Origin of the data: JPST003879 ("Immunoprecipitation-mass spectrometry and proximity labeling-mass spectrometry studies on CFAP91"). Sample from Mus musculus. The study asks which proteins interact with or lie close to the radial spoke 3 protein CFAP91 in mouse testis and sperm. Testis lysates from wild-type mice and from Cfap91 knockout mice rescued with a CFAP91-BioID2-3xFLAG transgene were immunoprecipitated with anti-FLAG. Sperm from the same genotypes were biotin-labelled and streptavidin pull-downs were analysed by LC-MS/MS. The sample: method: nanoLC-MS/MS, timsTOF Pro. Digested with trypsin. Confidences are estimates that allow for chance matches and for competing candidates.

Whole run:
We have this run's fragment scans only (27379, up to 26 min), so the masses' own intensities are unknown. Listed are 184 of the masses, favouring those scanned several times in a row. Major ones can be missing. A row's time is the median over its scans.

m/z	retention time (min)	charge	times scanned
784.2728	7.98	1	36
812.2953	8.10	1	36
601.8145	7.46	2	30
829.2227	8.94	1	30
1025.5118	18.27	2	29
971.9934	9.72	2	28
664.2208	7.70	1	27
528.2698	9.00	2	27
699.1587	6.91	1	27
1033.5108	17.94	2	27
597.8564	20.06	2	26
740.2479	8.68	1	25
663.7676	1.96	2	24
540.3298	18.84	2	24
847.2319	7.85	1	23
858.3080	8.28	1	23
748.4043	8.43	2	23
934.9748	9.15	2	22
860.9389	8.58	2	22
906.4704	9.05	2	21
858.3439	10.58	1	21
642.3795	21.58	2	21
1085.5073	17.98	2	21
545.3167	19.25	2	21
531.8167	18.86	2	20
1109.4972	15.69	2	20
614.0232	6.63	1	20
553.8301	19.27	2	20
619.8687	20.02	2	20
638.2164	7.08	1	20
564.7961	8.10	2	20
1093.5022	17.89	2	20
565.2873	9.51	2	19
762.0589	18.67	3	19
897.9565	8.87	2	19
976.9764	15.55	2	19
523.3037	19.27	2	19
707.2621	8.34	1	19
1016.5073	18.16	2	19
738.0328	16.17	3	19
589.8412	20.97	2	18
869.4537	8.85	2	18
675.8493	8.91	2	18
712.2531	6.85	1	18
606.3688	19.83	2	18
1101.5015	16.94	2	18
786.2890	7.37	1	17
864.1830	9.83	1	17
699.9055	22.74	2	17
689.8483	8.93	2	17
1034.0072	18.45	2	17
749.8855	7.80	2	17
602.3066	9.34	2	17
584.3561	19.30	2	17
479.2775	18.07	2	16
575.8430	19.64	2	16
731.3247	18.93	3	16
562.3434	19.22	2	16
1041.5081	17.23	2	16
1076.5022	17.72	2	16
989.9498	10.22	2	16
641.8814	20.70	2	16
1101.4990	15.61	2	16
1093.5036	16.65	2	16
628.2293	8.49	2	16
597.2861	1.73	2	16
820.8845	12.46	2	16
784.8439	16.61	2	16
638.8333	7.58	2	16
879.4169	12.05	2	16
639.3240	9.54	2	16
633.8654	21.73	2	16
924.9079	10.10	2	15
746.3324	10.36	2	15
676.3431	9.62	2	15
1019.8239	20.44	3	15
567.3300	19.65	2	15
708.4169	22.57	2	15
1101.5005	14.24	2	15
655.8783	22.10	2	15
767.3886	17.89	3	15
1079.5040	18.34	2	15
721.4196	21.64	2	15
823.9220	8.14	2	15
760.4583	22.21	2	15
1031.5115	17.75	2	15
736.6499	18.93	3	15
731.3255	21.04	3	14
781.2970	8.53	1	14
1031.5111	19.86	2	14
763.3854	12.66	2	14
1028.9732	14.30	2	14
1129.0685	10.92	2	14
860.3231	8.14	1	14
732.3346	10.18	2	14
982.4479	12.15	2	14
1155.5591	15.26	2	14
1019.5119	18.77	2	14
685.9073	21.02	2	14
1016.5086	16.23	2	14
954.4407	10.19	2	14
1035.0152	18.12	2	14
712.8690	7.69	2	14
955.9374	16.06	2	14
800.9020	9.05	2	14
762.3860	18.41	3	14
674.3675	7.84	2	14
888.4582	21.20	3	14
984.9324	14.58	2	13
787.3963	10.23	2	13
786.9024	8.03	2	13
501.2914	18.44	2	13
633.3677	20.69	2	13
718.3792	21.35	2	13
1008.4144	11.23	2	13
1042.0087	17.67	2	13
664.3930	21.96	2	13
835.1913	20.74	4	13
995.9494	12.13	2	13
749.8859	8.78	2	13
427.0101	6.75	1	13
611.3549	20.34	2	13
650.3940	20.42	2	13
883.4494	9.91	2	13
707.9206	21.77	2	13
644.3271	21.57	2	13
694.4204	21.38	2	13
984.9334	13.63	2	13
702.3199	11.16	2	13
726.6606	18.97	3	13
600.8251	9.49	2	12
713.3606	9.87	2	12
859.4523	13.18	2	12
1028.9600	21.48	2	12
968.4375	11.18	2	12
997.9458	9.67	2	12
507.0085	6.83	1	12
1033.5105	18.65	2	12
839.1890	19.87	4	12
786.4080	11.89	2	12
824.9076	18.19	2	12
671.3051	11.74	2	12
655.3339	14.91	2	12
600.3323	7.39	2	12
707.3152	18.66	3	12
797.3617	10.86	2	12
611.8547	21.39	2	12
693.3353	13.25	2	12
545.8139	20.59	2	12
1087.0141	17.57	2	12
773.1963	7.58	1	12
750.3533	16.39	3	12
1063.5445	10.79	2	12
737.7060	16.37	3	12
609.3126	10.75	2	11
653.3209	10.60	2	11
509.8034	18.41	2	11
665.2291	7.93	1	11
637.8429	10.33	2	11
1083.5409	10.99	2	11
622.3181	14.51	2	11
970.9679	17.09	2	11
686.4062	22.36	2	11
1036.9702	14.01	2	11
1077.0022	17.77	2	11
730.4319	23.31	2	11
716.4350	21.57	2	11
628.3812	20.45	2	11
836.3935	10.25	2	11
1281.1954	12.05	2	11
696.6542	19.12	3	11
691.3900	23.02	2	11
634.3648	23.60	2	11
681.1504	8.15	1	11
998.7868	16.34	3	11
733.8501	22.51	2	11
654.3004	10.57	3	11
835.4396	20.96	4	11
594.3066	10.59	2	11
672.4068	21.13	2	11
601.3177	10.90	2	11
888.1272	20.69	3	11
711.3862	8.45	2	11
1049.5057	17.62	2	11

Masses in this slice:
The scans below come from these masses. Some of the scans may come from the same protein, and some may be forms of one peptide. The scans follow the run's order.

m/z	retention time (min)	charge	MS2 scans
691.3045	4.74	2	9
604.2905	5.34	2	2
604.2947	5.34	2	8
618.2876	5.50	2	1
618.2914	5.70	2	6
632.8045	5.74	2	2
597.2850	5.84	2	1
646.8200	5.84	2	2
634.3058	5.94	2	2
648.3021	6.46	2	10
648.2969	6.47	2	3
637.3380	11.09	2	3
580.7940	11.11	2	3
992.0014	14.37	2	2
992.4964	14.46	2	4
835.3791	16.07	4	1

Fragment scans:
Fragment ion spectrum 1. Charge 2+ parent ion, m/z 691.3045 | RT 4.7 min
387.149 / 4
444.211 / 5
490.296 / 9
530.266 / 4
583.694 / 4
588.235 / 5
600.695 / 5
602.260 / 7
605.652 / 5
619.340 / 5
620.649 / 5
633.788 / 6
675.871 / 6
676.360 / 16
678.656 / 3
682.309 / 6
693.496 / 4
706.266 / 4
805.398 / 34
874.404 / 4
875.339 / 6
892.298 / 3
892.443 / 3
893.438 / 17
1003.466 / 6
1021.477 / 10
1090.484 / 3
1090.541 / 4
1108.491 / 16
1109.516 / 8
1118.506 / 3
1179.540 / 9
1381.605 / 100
Interpreted peaks: y5 490.296; y6 619.340; y7 676.360; y8 805.398; y9 892.443; y10 1021.477; y11 1108.491; y12 1179.540; y13 2+ 633.788; y10-H2O 1003.466; y11-H2O 1090.484; prec-H2O 2+ 682.309; prec 1381.605
Likeliest peptide: DSASESEGEKAGSK
Match probability: 0.99
Protein: Cylicin-2 (Cylc2, A0A571BEE2)

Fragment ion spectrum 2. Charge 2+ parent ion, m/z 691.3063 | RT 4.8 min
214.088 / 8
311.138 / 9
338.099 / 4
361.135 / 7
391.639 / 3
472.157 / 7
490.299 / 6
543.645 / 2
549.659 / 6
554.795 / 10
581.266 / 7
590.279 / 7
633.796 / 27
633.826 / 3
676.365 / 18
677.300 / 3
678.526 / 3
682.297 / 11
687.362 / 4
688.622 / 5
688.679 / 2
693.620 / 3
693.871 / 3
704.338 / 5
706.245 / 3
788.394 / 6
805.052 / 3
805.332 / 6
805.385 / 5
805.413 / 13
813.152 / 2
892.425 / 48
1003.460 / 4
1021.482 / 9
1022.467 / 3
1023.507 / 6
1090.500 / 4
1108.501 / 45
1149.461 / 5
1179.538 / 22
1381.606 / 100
Same precursor as scan 1 and at about the same time. Recurring here: that scan's y5, y7, y8, y9, y10, y11, y12 and y13 2+.
Interpreted peaks: y5 490.299; y7 676.365; y8 805.413; y9 892.425; y10 1021.482; y11 1108.501; y12 1179.538; y12 2+ 590.279; y13 2+ 633.796; b4 361.135; b7 706.245; y8-NH3 788.394; y10-H2O 1003.460; y11-H2O 1090.500; y12-H2O 2+ 581.266; prec-H2O 2+ 682.297; prec 1381.606
Likeliest peptide: DSASESEGEKAGSK
Match probability: 0.99
Protein: Cylicin-2 (Cylc2, A0A571BEE2)

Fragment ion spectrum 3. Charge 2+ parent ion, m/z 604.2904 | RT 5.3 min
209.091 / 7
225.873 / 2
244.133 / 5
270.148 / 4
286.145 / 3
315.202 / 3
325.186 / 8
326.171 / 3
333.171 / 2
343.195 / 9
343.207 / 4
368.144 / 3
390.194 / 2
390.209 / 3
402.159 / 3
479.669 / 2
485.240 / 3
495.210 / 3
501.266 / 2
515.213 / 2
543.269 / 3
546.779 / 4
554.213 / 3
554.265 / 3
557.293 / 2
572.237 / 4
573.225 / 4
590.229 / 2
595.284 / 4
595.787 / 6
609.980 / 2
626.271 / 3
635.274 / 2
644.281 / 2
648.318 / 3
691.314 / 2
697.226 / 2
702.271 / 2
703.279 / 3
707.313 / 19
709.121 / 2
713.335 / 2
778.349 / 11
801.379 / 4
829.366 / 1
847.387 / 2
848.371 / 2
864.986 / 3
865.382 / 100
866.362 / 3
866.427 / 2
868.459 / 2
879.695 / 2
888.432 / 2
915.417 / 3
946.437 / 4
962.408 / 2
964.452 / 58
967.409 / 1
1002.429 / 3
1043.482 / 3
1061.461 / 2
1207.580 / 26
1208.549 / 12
Interpreted peaks: y3 333.171; y4 390.194; y7 707.313; y8 778.349; y9 865.382; y10 964.452; y11 2+ 546.779; b3 343.195; b5 501.266; b11 1061.461; y10-H2O 946.437; b3-H2O 325.186; b3-NH3 326.171; b7-H2O 713.335; a3 315.202; prec-H2O 2+ 595.284
Likeliest peptide: DKVSATESGGEK
Match probability: 0.99
Protein: Cylicin-2 (Cylc2, A0A571BEE2)

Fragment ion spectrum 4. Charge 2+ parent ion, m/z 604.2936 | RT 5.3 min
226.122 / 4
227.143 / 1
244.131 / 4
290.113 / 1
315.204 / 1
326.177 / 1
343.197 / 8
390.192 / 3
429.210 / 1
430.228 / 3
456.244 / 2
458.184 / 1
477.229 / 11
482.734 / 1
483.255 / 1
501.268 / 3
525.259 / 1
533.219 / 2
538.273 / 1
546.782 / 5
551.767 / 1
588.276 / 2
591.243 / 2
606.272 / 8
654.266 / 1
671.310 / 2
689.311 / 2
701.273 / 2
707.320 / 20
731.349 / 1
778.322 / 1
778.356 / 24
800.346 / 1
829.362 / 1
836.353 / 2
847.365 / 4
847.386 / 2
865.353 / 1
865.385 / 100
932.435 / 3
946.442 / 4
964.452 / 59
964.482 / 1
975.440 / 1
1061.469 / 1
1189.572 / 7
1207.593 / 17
Same precursor as scan 3 and at about the same time. Recurring here: scan 3's b5, b11, y4, y7, y8, y9, y10 and y11 2+.
Interpreted peaks: y4 390.192; y5 477.229; y6 606.272; y7 707.320; y8 778.356; y9 865.385; y10 964.452; y10 2+ 482.734; y11 2+ 546.782; b2 244.131; b3 343.197; b4 430.228; b5 501.268; b7 731.349; b10 932.435; b11 1061.469; y7-H2O 689.311; y9-H2O 847.386; y10-H2O 946.442; y11-NH3 2+ 538.273; b2-H2O 226.122; b3-NH3 326.177; b5-H2O 483.255; b9-H2O 2+ 429.210; a3 315.204
Likeliest peptide: DKVSATESGGEK
Match probability: 0.99
Protein: Cylicin-2 (Cylc2, A0A571BEE2)

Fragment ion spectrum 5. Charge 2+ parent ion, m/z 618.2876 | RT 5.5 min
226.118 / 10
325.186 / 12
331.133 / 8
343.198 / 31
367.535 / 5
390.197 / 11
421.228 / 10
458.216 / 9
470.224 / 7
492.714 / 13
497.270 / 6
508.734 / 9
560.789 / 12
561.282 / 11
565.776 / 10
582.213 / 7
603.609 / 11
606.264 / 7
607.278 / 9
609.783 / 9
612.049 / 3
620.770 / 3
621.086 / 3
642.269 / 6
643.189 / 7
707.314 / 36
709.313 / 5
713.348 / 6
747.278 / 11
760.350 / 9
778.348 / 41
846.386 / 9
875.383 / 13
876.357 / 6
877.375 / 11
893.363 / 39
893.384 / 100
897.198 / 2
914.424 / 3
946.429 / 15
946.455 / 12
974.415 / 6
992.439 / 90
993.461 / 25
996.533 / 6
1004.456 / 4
Against scan 4, the neutral mass is about 27.99 Da heavier. The peaks in common include that scan's b3, y4, y6, y7 and y8. Shifted by that mass: scan 4's b4 to 458.216, y9 to 893.384, y10 to 992.439.
Interpreted peaks: y4 390.197; y6 606.264; y7 707.314; y8 778.348; y9 893.384; y10 992.439; b3 343.198; b4 458.216; b8 846.386; y8-H2O 760.350; y9-H2O 875.383; y9-NH3 876.357; y10-H2O 974.415; b2-H2O 226.118; b3-H2O 325.186; prec-NH3 2+ 609.783
Likeliest peptide: DKVS[Formyl]ATESGGEK
Match probability: 0.90
Protein: Cylicin-2 (Cylc2, A0A571BEE2)

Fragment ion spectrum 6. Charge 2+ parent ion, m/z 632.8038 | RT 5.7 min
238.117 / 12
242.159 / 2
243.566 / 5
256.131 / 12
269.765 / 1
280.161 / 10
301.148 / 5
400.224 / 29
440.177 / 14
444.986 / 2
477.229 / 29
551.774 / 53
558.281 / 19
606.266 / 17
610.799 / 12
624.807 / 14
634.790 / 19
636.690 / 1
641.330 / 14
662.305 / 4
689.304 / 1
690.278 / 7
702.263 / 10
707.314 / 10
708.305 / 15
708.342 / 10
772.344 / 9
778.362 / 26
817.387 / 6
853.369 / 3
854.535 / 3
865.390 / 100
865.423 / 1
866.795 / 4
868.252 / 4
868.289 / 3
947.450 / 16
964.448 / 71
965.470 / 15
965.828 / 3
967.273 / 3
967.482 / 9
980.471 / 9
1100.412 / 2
Relative to scan 4, this peptide measures about 57.02 Da heavier. The peaks in common include scan 4's y5, y6, y7, y8, y9 and y10. Moved by the same mass: scan 4's b2 to 301.148, b3 to 400.224, b5 to 558.281.
Interpreted peaks: y5 477.229; y6 606.266; y7 707.314; y8 778.362; y9 865.390; y10 964.448; b2 301.148; b3 400.224; b5 558.281; y7-H2O 689.304; y7-NH3 690.278; y10-NH3 947.450; b6-H2O 641.330
Likeliest peptide: [Carbamidomethyl]-DKVSATESGGEK
Match probability: 0.70
Protein: Cylicin-2 (Cylc2, A0A571BEE2), if the peptide is right

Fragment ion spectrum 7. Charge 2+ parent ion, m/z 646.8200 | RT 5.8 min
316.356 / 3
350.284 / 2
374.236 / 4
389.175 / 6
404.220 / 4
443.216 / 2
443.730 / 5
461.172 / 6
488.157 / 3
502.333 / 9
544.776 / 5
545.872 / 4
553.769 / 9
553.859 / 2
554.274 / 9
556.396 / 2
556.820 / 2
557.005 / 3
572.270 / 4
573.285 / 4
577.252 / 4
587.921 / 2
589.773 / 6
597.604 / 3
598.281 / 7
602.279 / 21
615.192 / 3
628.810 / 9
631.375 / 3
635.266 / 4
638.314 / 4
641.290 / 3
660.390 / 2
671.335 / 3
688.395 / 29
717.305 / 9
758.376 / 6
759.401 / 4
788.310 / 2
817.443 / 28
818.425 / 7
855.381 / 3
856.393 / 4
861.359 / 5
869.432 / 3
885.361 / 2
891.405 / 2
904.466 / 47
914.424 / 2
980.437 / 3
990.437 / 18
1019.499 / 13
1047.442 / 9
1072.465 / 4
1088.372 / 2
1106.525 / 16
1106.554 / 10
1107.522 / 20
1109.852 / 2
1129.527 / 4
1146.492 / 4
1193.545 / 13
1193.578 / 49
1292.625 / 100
Interpreted peaks: y4 374.236; y5 502.333; y6 631.375; y7 688.395; y8 817.443; y9 904.466; y10 1019.499; y11 1106.525; y11 2+ 553.769; y12 1193.578; b10 990.437; b11 1047.442; y9-H2O 2+ 443.730; prec-NH3 2+ 638.314; prec 1292.625; y11 2+ isotope 554.274; y11 isotope 1107.522
Likeliest peptide: VSSDSEGEKAGVK
Match probability: 0.99
Protein: Cylicin-2 (Cylc2, A0A571BEE2)

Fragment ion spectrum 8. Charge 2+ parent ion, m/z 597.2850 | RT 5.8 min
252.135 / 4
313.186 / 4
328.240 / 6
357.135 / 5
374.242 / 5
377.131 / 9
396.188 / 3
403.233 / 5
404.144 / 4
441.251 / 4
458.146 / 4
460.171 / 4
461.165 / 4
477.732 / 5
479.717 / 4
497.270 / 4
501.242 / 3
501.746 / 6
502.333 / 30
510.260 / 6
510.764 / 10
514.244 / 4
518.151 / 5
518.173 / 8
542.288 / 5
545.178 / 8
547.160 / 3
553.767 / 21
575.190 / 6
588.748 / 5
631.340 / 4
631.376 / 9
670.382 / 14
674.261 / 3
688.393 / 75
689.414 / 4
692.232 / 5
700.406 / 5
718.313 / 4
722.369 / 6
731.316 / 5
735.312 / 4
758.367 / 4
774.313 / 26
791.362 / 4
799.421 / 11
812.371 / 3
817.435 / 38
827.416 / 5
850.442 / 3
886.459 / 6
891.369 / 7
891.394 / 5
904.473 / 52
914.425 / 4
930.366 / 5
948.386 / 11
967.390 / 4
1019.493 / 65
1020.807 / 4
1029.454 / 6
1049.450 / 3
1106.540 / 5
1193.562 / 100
Compared with scan 7, this peptide measures about 99.07 Da lighter. Recurring here: scan 7's y5, y6, y7, y8, y9, y10, y11 and y11 2+. Shifted by that mass: scan 7's b10 to 891.369 (b9 here), b11 to 948.386 (b10 here).
Interpreted peaks: y4 374.242; y5 502.333; y6 631.376; y7 688.393; y8 817.435; y9 904.473; y10 1019.493; y10 2+ 510.260; y11 1106.540; y11 2+ 553.767; b4 377.131; b7 692.232; b9 891.369; b10 948.386; y7-H2O 670.382; y8-H2O 799.421; y9-H2O 886.459; y10-H2O 2+ 501.242; y10-NH3 2+ 501.746; b6-H2O 545.178; b10-H2O 930.366; b11-H2O 1029.454; prec 1193.562
Likeliest peptide: SSDSEGEKAGVK
Match probability: 0.99
Protein: Cylicin-2 (Cylc2, A0A571BEE2)

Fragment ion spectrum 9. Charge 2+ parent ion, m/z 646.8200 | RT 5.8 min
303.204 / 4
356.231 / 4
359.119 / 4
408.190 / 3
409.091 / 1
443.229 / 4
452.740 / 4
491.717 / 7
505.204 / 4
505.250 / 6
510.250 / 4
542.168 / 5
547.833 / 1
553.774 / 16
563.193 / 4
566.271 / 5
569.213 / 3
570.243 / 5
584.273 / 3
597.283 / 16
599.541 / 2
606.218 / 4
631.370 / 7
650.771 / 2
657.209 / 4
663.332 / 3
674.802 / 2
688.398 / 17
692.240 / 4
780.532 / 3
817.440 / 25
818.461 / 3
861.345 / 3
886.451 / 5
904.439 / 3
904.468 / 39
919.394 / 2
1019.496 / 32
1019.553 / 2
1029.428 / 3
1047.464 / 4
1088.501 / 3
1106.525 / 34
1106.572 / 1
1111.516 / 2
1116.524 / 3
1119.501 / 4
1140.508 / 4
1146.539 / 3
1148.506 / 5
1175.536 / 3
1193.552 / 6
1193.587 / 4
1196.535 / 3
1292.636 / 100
The same precursor as scan 7 and at about the same time. Shared peaks include that scan's y6, y7, y8, y9, y10, y11, y11 2+ and y12.
Interpreted peaks: y3 303.204; y6 631.370; y7 688.398; y8 817.440; y9 904.468; y9 2+ 452.740; y10 1019.496; y10 2+ 510.250; y11 1106.525; y11 2+ 553.774; y12 1193.552; y12 2+ 597.283; b9 919.394; b11 1047.464; b12 1146.539; y4-H2O 356.231; y9-H2O 886.451; y11-H2O 1088.501; y12-H2O 1175.536; b11-H2O 1029.428; prec 1292.636
Likeliest peptide: VSSDSEGEKAGVK
Match probability: 0.99
Protein: Cylicin-2 (Cylc2, A0A571BEE2)

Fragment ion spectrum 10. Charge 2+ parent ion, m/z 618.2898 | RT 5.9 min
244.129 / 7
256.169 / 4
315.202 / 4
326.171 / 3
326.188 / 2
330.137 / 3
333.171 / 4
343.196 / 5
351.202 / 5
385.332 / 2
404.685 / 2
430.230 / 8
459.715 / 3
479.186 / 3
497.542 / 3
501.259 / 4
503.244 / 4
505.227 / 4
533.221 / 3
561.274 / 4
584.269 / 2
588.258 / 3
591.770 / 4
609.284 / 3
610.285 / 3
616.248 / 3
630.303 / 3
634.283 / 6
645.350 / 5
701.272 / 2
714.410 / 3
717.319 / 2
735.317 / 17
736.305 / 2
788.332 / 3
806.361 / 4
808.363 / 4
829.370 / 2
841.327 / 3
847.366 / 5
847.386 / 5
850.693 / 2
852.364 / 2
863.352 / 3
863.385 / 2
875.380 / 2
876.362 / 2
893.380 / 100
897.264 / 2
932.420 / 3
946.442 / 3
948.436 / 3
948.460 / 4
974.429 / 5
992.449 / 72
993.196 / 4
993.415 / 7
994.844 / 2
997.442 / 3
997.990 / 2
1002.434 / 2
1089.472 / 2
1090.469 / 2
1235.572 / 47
Same precursor as scan 5 and at about the same time. A modification may sit on another residue here, which would move the fragments between the two sites. Shared peaks include that scan's b3, y9 and y10.
Interpreted peaks: y3 333.171; y5 505.227; y7 735.317; y8 806.361; y9 893.380; y10 992.449; b2 244.129; b3 343.196; b4 430.230; b5 501.259; b11 1089.472; y6-H2O 616.248; y7-H2O 717.319; y8-H2O 788.332; y9-H2O 875.380; y9-NH3 876.362; y10-H2O 974.429; b3-NH3 326.171; b8-NH3 829.370; a3 315.202; prec-H2O 2+ 609.284; prec 1235.572
Likeliest peptide: DKVSATES[Formyl]GGEK
Match probability: 0.50
Lower-ranked matches: DKVSAT[Formyl]ESGGEK (0.35)
Protein: Cylicin-2 (Cylc2, A0A571BEE2)

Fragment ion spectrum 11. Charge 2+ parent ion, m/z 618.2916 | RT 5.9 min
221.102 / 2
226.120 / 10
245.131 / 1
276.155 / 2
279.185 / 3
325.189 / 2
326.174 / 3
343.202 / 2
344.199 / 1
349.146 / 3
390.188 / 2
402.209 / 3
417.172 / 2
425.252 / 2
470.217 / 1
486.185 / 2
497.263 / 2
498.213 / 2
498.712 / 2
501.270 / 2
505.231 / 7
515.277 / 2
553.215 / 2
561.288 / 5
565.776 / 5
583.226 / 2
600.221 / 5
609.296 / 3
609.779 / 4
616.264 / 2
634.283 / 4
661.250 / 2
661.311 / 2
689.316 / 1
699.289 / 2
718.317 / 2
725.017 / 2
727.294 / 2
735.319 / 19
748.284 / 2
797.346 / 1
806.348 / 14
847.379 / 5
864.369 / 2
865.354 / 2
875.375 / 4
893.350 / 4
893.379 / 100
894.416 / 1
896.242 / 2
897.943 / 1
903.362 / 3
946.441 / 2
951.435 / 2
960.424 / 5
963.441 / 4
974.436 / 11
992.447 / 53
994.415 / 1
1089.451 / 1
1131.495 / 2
The same precursor as scan 5 and at about the same time. A modification may sit on another residue here, which would move the fragments between the two sites. Recurring here: scan 5's b3, y9 and y10.
Interpreted peaks: y2 276.155; y5 505.231; y7 735.319; y8 806.348; y9 893.379; y10 992.447; b3 343.202; b5 501.270; b10 960.424; b11 1089.451; y6-H2O 616.264; y9-H2O 875.375; y10-H2O 974.436; b2-H2O 226.120; b3-H2O 325.189; b3-NH3 326.174; prec-H2O 2+ 609.296; prec-NH3 2+ 609.779
Likeliest peptide: DKVSATES[Formyl]GGEK
Match probability: 0.85
Protein: Cylicin-2 (Cylc2, A0A571BEE2)

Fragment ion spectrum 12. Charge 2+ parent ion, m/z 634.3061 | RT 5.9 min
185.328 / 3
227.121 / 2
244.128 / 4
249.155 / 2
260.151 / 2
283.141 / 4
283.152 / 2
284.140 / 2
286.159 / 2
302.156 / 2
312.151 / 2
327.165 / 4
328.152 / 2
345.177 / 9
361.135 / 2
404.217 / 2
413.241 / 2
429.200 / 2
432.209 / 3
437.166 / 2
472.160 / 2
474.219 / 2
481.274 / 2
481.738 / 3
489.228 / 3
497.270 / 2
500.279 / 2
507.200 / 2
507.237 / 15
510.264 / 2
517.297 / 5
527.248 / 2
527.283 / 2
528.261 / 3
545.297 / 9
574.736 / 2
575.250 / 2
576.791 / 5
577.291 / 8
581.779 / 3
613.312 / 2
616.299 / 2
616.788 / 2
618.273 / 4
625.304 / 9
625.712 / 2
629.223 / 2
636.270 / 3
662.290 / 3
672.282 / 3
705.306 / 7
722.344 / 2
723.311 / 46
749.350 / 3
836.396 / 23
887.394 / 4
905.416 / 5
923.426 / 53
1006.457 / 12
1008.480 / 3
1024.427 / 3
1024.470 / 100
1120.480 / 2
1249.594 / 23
Interpreted peaks: y5 507.237; y6 636.270; y7 723.311; y8 836.396; y9 923.426; y10 1024.470; y11 2+ 576.791; b2 244.128; b3 345.177; b4 432.209; b5 545.297; b9 905.416; y5-H2O 489.228; y6-H2O 618.273; y7-H2O 705.306; y10-H2O 1006.457; b3-H2O 327.165; b3-NH3 328.152; b5-H2O 527.283; b5-NH3 528.261; b9-H2O 887.394; a5 517.297; prec-H2O 2+ 625.304; int SESG 361.135
Likeliest peptide: DKTSISESGSEK
Match probability: 0.99
Protein: a variant or close relative of Cylicin-2 (Cylc2, A0A571BEE2)

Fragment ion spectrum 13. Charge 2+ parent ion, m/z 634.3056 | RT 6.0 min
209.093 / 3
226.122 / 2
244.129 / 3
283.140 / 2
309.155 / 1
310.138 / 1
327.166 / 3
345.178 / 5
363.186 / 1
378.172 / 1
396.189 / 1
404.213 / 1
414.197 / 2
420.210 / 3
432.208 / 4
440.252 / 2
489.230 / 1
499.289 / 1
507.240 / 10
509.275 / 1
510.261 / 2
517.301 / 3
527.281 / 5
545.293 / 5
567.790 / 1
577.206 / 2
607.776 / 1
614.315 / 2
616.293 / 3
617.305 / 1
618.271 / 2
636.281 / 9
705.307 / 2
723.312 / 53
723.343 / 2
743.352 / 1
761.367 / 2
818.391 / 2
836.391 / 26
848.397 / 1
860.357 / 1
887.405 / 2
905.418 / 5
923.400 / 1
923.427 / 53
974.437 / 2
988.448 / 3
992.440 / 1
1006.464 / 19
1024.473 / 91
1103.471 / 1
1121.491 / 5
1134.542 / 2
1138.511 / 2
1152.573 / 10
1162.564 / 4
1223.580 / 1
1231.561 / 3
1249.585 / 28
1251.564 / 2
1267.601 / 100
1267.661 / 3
The same precursor as scan 12 and at about the same time. The peaks in common include that scan's b5, b9, y5, y6, y7, y8, y9 and y10.
Interpreted peaks: y3 363.186; y4 420.210; y5 507.240; y6 636.281; y7 723.312; y8 836.391; y9 923.427; y10 1024.473; y11 1152.573; b2 244.129; b3 345.178; b4 432.208; b5 545.293; b7 761.367; b8 848.397; b9 905.418; b10 992.440; b11 1121.491; y5-H2O 489.230; y6-H2O 618.271; y7-H2O 705.307; y8-H2O 818.391; y10-H2O 1006.464; y11-H2O 2+ 567.790; b2-H2O 226.122; b3-H2O 327.166; b4-H2O 414.197; b5-H2O 527.281; b6-H2O 614.315; b7-H2O 743.352; b9-H2O 887.405; b10-H2O 974.437; b11-H2O 1103.471; a4 404.213; prec 1267.601
Likeliest peptide: DKTSISESGSEK
Match probability: 0.99
Protein: a variant or close relative of Cylicin-2 (Cylc2, A0A571BEE2)

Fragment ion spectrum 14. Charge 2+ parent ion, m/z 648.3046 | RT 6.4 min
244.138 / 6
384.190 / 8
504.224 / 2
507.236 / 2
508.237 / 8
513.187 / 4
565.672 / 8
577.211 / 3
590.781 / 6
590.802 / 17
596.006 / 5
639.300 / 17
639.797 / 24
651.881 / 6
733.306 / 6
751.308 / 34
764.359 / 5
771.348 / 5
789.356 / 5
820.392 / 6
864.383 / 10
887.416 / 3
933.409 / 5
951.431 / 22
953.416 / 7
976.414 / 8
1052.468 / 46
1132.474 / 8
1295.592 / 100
Compared with scan 12, the neutral mass is about 28.00 Da heavier. The peaks in common include that scan's y5. Shifted by that mass: scan 12's b9 to 933.409, y7 to 751.308, y8 to 864.383, y9 to 951.431, y10 to 1052.468.
Interpreted peaks: y5 507.236; y7 751.308; y8 864.383; y9 951.431; y10 1052.468; y11 2+ 590.781; b7 789.356; b9 933.409; y7-H2O 733.306; b7-H2O 771.348; b11-NH3 1132.474; prec-H2O 2+ 639.300; prec-NH3 2+ 639.797; prec 1295.592
Likeliest peptide: DKTSIS[Formyl]ESGSEK
Match probability: 0.90
Protein: a variant or close relative of Cylicin-2 (Cylc2, A0A571BEE2)

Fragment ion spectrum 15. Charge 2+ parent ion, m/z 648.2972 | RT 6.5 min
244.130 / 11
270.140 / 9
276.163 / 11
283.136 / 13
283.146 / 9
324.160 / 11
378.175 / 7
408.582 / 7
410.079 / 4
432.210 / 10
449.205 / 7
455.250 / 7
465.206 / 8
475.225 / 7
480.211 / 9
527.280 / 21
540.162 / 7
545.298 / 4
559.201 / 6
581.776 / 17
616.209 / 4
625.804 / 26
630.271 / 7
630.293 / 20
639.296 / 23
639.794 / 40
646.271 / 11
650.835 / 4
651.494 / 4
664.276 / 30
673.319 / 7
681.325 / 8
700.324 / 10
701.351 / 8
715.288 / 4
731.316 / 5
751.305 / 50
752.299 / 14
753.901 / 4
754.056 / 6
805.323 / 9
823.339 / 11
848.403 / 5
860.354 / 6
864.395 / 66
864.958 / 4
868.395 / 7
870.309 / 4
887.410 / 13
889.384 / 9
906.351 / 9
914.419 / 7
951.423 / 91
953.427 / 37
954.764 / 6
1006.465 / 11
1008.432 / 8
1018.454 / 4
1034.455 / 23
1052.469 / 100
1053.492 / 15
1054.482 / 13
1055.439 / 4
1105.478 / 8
The same precursor as scan 14 and at about the same time. A modification may sit on another residue here, which would move the fragments between the two sites. Recurring here: scan 14's y7, y8, y9 and y10.
Interpreted peaks: y6 664.276; y7 751.305; y8 864.395; y9 951.423; y10 1052.469; b2 244.130; b4 432.210; b5 545.298; b8 848.403; y6-H2O 646.271; y10-H2O 1034.455; y11-H2O 2+ 581.776; b5-H2O 527.280; b9-H2O 887.410; prec-H2O 2+ 639.296; prec-NH3 2+ 639.794
Likeliest peptide: DKTSISESGS[Formyl]EK
Match probability: 0.80
Lower-ranked matches: DKTSISES[Formyl]GSEK (0.05)
Protein: a variant or close relative of Cylicin-2 (Cylc2, A0A571BEE2)

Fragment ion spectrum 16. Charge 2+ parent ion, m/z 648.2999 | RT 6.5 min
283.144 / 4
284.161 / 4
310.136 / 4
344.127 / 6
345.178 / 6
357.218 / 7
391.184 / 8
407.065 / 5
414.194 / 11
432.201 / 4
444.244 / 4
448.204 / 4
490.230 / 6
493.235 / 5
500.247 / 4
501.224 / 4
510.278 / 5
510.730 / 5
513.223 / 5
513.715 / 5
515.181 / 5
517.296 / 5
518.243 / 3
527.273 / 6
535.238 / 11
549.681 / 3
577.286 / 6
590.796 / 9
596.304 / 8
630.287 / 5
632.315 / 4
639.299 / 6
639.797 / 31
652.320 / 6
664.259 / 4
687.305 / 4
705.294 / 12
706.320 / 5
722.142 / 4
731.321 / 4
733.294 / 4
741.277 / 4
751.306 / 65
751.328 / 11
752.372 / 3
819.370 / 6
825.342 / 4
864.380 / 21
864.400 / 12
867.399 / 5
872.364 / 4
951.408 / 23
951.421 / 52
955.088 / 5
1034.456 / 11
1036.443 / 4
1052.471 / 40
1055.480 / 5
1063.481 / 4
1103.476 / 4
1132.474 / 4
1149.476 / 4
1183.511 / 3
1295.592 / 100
Same precursor as scan 14 and at about the same time. A modification may sit on another residue here, which would move the fragments between the two sites. The peaks in common include scan 14's y7, y8, y9 and y10.
Interpreted peaks: y3 391.184; y4 448.204; y5 535.238; y7 751.306; y8 864.400; y9 951.421; y10 1052.471; y11 2+ 590.796; b3 345.178; b4 432.201; b6 632.315; b10 2+ 510.730; b11 1149.476; y7-H2O 733.294; y10-H2O 1034.456; b4-H2O 414.194; b5-H2O 527.273; b11-NH3 1132.474; prec-H2O 2+ 639.299; prec-NH3 2+ 639.797; prec 1295.592
Likeliest peptide: DKTSISESGS[Formyl]EK
Match probability: 0.85
Protein: a variant or close relative of Cylicin-2 (Cylc2, A0A571BEE2)

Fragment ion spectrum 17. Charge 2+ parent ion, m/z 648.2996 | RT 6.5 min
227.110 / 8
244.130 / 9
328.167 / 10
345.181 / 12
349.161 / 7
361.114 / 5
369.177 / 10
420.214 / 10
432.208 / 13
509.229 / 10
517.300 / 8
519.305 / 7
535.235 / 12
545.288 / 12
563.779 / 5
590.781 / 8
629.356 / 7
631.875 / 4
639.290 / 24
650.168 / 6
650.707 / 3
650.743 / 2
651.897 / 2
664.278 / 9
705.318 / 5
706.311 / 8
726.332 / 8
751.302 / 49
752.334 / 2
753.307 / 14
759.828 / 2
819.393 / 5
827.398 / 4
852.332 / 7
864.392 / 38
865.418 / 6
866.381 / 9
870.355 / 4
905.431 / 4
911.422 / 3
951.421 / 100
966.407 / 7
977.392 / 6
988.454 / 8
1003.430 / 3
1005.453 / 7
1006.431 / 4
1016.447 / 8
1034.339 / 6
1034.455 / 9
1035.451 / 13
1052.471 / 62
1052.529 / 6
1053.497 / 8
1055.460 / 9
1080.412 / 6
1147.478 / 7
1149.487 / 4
The same precursor as scan 16 and at about the same time. A modification may sit on another residue here, which would move the fragments between the two sites. Recurring here: that scan's b3, b4, b11, y5, y7, y8, y9 and y10.
Interpreted peaks: y4 420.214; y5 535.235; y6 664.278; y7 751.302; y8 864.392; y9 951.421; y10 1052.471; y11 2+ 590.781; b2 244.130; b3 345.181; b4 432.208; b5 545.288; b11 1149.487; y10-H2O 1034.455; y10-NH3 1035.451; b10-NH3 1003.430; a5 517.300; prec-H2O 2+ 639.290
Likeliest peptide: DKTSISES[Formyl]GSEK
Match probability: 0.60
Lower-ranked matches: DKTSISESGS[Formyl]EK (0.30)
Protein: a variant or close relative of Cylicin-2 (Cylc2, A0A571BEE2)

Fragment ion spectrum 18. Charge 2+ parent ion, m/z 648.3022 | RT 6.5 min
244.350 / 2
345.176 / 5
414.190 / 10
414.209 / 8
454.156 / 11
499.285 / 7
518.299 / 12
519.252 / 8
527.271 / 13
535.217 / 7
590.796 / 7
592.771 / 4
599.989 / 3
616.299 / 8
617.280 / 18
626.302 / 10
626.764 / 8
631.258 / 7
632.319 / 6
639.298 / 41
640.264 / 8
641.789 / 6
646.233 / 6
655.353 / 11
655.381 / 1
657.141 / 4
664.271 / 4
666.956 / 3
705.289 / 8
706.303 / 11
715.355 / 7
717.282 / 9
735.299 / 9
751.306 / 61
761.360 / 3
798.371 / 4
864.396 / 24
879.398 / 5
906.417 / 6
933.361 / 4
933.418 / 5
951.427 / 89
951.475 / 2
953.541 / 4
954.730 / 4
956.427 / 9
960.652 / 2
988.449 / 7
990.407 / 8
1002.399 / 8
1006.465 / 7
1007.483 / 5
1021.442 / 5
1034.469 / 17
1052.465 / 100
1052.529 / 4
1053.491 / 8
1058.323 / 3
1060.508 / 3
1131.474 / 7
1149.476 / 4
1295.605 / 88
The same precursor as scan 16 and at about the same time. A modification may sit on another residue here, which would move the fragments between the two sites. The peaks in common include that scan's b3, b6, b11, y7, y8, y9, y10 and y11 2+.
Interpreted peaks: y6 664.271; y7 751.306; y8 864.396; y9 951.427; y10 1052.465; y11 2+ 590.796; b3 345.176; b6 632.319; b7 761.360; b9 933.418; b11 1149.476; y10-H2O 1034.469; b4-H2O 414.190; b5-H2O 527.271; b11-H2O 1131.474; prec-H2O 2+ 639.298
Likeliest peptide: DKTSISES[Formyl]GSEK
Match probability: 0.50
Lower-ranked matches: DKTSISESGS[Formyl]EK (0.35)
Protein: a variant or close relative of Cylicin-2 (Cylc2, A0A571BEE2)

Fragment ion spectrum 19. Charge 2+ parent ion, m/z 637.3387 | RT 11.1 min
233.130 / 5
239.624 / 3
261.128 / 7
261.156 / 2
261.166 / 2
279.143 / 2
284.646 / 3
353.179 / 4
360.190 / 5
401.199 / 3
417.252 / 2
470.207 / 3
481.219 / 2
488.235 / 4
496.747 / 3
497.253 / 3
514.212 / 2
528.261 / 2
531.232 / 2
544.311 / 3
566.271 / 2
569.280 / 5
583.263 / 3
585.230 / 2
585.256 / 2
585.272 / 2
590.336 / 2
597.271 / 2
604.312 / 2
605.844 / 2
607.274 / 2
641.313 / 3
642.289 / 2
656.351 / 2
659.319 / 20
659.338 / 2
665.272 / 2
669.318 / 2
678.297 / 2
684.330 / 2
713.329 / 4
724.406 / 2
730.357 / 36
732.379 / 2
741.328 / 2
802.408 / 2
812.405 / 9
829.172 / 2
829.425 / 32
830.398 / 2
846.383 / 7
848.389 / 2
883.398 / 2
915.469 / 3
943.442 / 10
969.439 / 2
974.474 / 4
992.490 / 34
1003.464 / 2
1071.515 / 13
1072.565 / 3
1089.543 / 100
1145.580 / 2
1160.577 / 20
Interpreted peaks: y2 261.156; y5 659.319; y6 730.357; y7 829.425; y8 992.490; y8 2+ 496.747; y9 1089.543; y10 1160.577; b5 544.311; y5-NH3 642.289; y6-NH3 713.329; y7-NH3 812.405; y8-NH3 2+ 488.235; int PYV 360.190; y8 2+ isotope 497.253
Likeliest peptide: IAPYVAHNFNK
Match probability: 0.99
Protein: Pyruvate carboxylase, mitochondrial (Pc, Q05920)

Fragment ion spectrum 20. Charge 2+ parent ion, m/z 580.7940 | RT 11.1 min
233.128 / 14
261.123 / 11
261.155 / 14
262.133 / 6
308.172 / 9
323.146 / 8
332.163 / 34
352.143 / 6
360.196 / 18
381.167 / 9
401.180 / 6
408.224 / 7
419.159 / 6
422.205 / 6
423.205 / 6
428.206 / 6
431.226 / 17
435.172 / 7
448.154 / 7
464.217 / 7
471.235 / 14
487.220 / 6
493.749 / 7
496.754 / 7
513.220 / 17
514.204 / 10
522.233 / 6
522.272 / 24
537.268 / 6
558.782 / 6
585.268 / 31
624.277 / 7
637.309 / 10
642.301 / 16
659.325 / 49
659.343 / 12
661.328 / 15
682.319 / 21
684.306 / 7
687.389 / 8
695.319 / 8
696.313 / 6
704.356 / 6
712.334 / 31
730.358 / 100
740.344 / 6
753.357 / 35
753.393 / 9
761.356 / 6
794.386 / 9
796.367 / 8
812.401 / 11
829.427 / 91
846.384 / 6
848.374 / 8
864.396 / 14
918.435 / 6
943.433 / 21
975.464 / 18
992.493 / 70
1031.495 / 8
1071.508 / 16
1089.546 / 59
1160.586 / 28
Relative to scan 19, this peptide measures about 113.09 Da lighter. The peaks in common include that scan's y2, y5, y6, y7, y8, y8 2+ and y9. Moved by the same mass: that scan's b5 to 431.226 (b4 here).
Interpreted peaks: y2 261.155; y3 408.224; y4 522.272; y5 659.325; y6 730.358; y7 829.427; y8 992.493; y8 2+ 496.754; y9 1089.546; b3 332.163; b4 431.226; b7 753.357; y5-NH3 642.301; y7-NH3 812.401; y8-NH3 975.464; prec 1160.586; int PY-CO 233.128; int PY 261.123; int VAH 308.172; int AHN 323.146; int YVAH 471.235; int HNFN 513.220
Likeliest peptide: APYVAHNFNK
Match probability: 0.99
Protein: Pyruvate carboxylase, mitochondrial (Pc, Q05920)

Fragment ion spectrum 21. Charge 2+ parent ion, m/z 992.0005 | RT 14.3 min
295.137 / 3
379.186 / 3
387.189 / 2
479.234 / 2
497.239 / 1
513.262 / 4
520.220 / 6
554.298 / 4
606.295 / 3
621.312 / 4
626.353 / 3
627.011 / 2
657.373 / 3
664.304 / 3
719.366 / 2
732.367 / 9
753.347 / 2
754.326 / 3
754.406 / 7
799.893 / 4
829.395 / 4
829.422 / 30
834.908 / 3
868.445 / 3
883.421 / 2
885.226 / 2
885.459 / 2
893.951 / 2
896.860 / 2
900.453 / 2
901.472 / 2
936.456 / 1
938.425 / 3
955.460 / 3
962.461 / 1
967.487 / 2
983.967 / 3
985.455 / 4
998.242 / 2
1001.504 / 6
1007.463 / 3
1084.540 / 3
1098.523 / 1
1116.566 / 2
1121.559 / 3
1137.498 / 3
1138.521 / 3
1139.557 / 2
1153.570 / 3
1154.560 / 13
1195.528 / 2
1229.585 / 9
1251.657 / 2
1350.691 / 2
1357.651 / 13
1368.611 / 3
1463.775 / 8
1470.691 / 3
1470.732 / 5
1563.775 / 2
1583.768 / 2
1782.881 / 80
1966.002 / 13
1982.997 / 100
Interpreted peaks: y4 520.220; y6 732.367; y7 829.422; y8 900.453; y9 1001.504; y11 1229.585; y12 1357.651; y13 1470.732; y14 2+ 799.893; y16 1782.881; b5 513.262; b6 626.353; b7 754.406; b8 868.445; b11 1154.560; b13 1350.691; b14 1463.775; y3-H2O 387.189; y10-NH3 1098.523; y11-H2O 2+ 606.295; y15-NH3 2+ 834.908; y16-NH3 2+ 883.421; prec 1982.997
Likeliest peptide: SLPSQLQNNTAPVIDEEK
Match probability: 0.99
Protein: Cylicin-2 (Cylc2, A0A571BEE2)

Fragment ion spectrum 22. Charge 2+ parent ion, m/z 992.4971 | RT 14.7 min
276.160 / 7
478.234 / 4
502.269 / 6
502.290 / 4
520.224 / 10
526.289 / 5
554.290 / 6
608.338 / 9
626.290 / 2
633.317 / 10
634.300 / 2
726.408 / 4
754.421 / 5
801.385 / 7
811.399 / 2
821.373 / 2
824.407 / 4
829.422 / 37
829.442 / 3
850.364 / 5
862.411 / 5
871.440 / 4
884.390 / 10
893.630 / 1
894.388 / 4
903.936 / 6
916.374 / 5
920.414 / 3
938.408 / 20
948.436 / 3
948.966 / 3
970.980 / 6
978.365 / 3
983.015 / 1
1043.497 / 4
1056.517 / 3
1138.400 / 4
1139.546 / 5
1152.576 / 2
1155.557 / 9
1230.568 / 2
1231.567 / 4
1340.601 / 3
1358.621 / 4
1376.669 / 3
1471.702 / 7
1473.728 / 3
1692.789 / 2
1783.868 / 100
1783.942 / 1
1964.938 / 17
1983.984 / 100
Relative to scan 21, this peptide measures about 0.99 Da heavier. Shared peaks include that scan's b7, y4 and y7. Moved by the same mass: that scan's b11 to 1155.557, y11 to 1230.568, y12 to 1358.621, y13 to 1471.702, y16 to 1783.868.
Interpreted peaks: y2 276.160; y4 520.224; y5 633.317; y7 829.422; y11 1230.568; y12 1358.621; y13 1471.702; y16 1783.868; y17 2+ 948.966; b7 754.421; b11 1155.557; y7-H2O 811.399; y12-H2O 1340.601; b6-H2O 608.338; a7 726.408; prec 1983.984; int PSQLQ 554.290
Likeliest peptide: SLPSQLQN[Deamidated]NTAPVIDEEK
Match probability: 0.50
Lower-ranked matches: SLPSQLQNN[Deamidated]TAPVIDEEK (0.45)
Protein: Cylicin-2 (Cylc2, A0A571BEE2)

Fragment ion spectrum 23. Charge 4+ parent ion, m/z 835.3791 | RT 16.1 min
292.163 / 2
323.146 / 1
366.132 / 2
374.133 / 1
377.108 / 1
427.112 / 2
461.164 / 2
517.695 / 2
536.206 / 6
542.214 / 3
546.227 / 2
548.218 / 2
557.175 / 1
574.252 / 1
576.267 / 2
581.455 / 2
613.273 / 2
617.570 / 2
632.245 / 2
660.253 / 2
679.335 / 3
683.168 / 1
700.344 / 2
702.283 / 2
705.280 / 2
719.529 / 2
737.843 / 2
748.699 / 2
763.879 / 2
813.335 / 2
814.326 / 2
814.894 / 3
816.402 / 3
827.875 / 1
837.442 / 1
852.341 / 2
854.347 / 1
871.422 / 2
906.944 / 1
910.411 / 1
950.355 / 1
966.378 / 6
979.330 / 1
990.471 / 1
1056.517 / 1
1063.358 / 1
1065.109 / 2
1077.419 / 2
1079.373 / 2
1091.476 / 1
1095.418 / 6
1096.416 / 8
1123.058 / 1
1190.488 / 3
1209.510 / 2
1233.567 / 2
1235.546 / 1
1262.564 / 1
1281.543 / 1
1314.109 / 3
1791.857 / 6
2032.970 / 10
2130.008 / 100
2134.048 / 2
Interpreted peaks: y7 679.335; y8 816.402; y14 2+ 763.879; y19 2032.970; y20 2130.008; b5 461.164; b8 852.341; b9 966.378; b10 1095.418; y20-H2O 2+ 1056.517; b6-H2O 542.214; b7-H2O 705.280; b10-H2O 1077.419; b11-H2O 1190.488; int GNSD 374.133; b10 isotope 1096.416
Likeliest peptide: SGNSDVYENEIPGGQYTNLHFQAHSMGLGSK with an M+1 precursor
Match probability: 0.80
Lower-ranked matches: SGNSDVYENEIPGGQYTN[Deamidated]LHFQAHSMGLGSK (0.05)
Protein: Pyruvate carboxylase, mitochondrial (Pc, Q05920)

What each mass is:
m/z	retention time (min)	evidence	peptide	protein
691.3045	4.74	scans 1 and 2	DSASESEGEKAGSK	Cylc2
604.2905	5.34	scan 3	DKVSATESGGEK	Cylc2
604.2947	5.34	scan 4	DKVSATESGGEK	Cylc2
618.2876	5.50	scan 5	DKVS[Formyl]ATESGGEK	Cylc2
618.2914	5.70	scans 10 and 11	DKVSATES[Formyl]GGEK	Cylc2
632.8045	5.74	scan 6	[Carbamidomethyl]-DKVSATESGGEK (uncertain)	Cylc2, if the peptide is right
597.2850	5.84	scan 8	SSDSEGEKAGVK	Cylc2
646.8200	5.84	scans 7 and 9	VSSDSEGEKAGVK	Cylc2
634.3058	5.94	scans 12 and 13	DKTSISESGSEK	a variant or close relative of Cylc2
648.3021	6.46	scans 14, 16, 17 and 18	DKTSIS[Formyl]ESGSEK	a variant or close relative of Cylc2
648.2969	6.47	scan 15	DKTSISESGS[Formyl]EK (site uncertain)	a variant or close relative of Cylc2
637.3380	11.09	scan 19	IAPYVAHNFNK	Pc
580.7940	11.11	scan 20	APYVAHNFNK	Pc
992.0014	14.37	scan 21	SLPSQLQNNTAPVIDEEK	Cylc2
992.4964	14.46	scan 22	SLPSQLQN[Deamidated]NTAPVIDEEK (site uncertain)	Cylc2
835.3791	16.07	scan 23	SGNSDVYENEIPGGQYTNLHFQAHSMGLGSK with an M+1 precursor (modification uncertain)	Pc

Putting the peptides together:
- Scans 1, 2, 3, 4, 5, 7, 8, 9, 10, 11, 12, 13, 14, 15, 16, 17, 18, 21 and 22: 6 peptides of Cylicin-2 (Cylc2, A0A571BEE2) or of its close relatives. Scan 6 may belong here too.
- Scans 19, 20 and 23: 3 peptides of Pyruvate carboxylase, mitochondrial (Pc, Q05920). These scans cover residues 590-600 and 856-886 of its 1178 residues.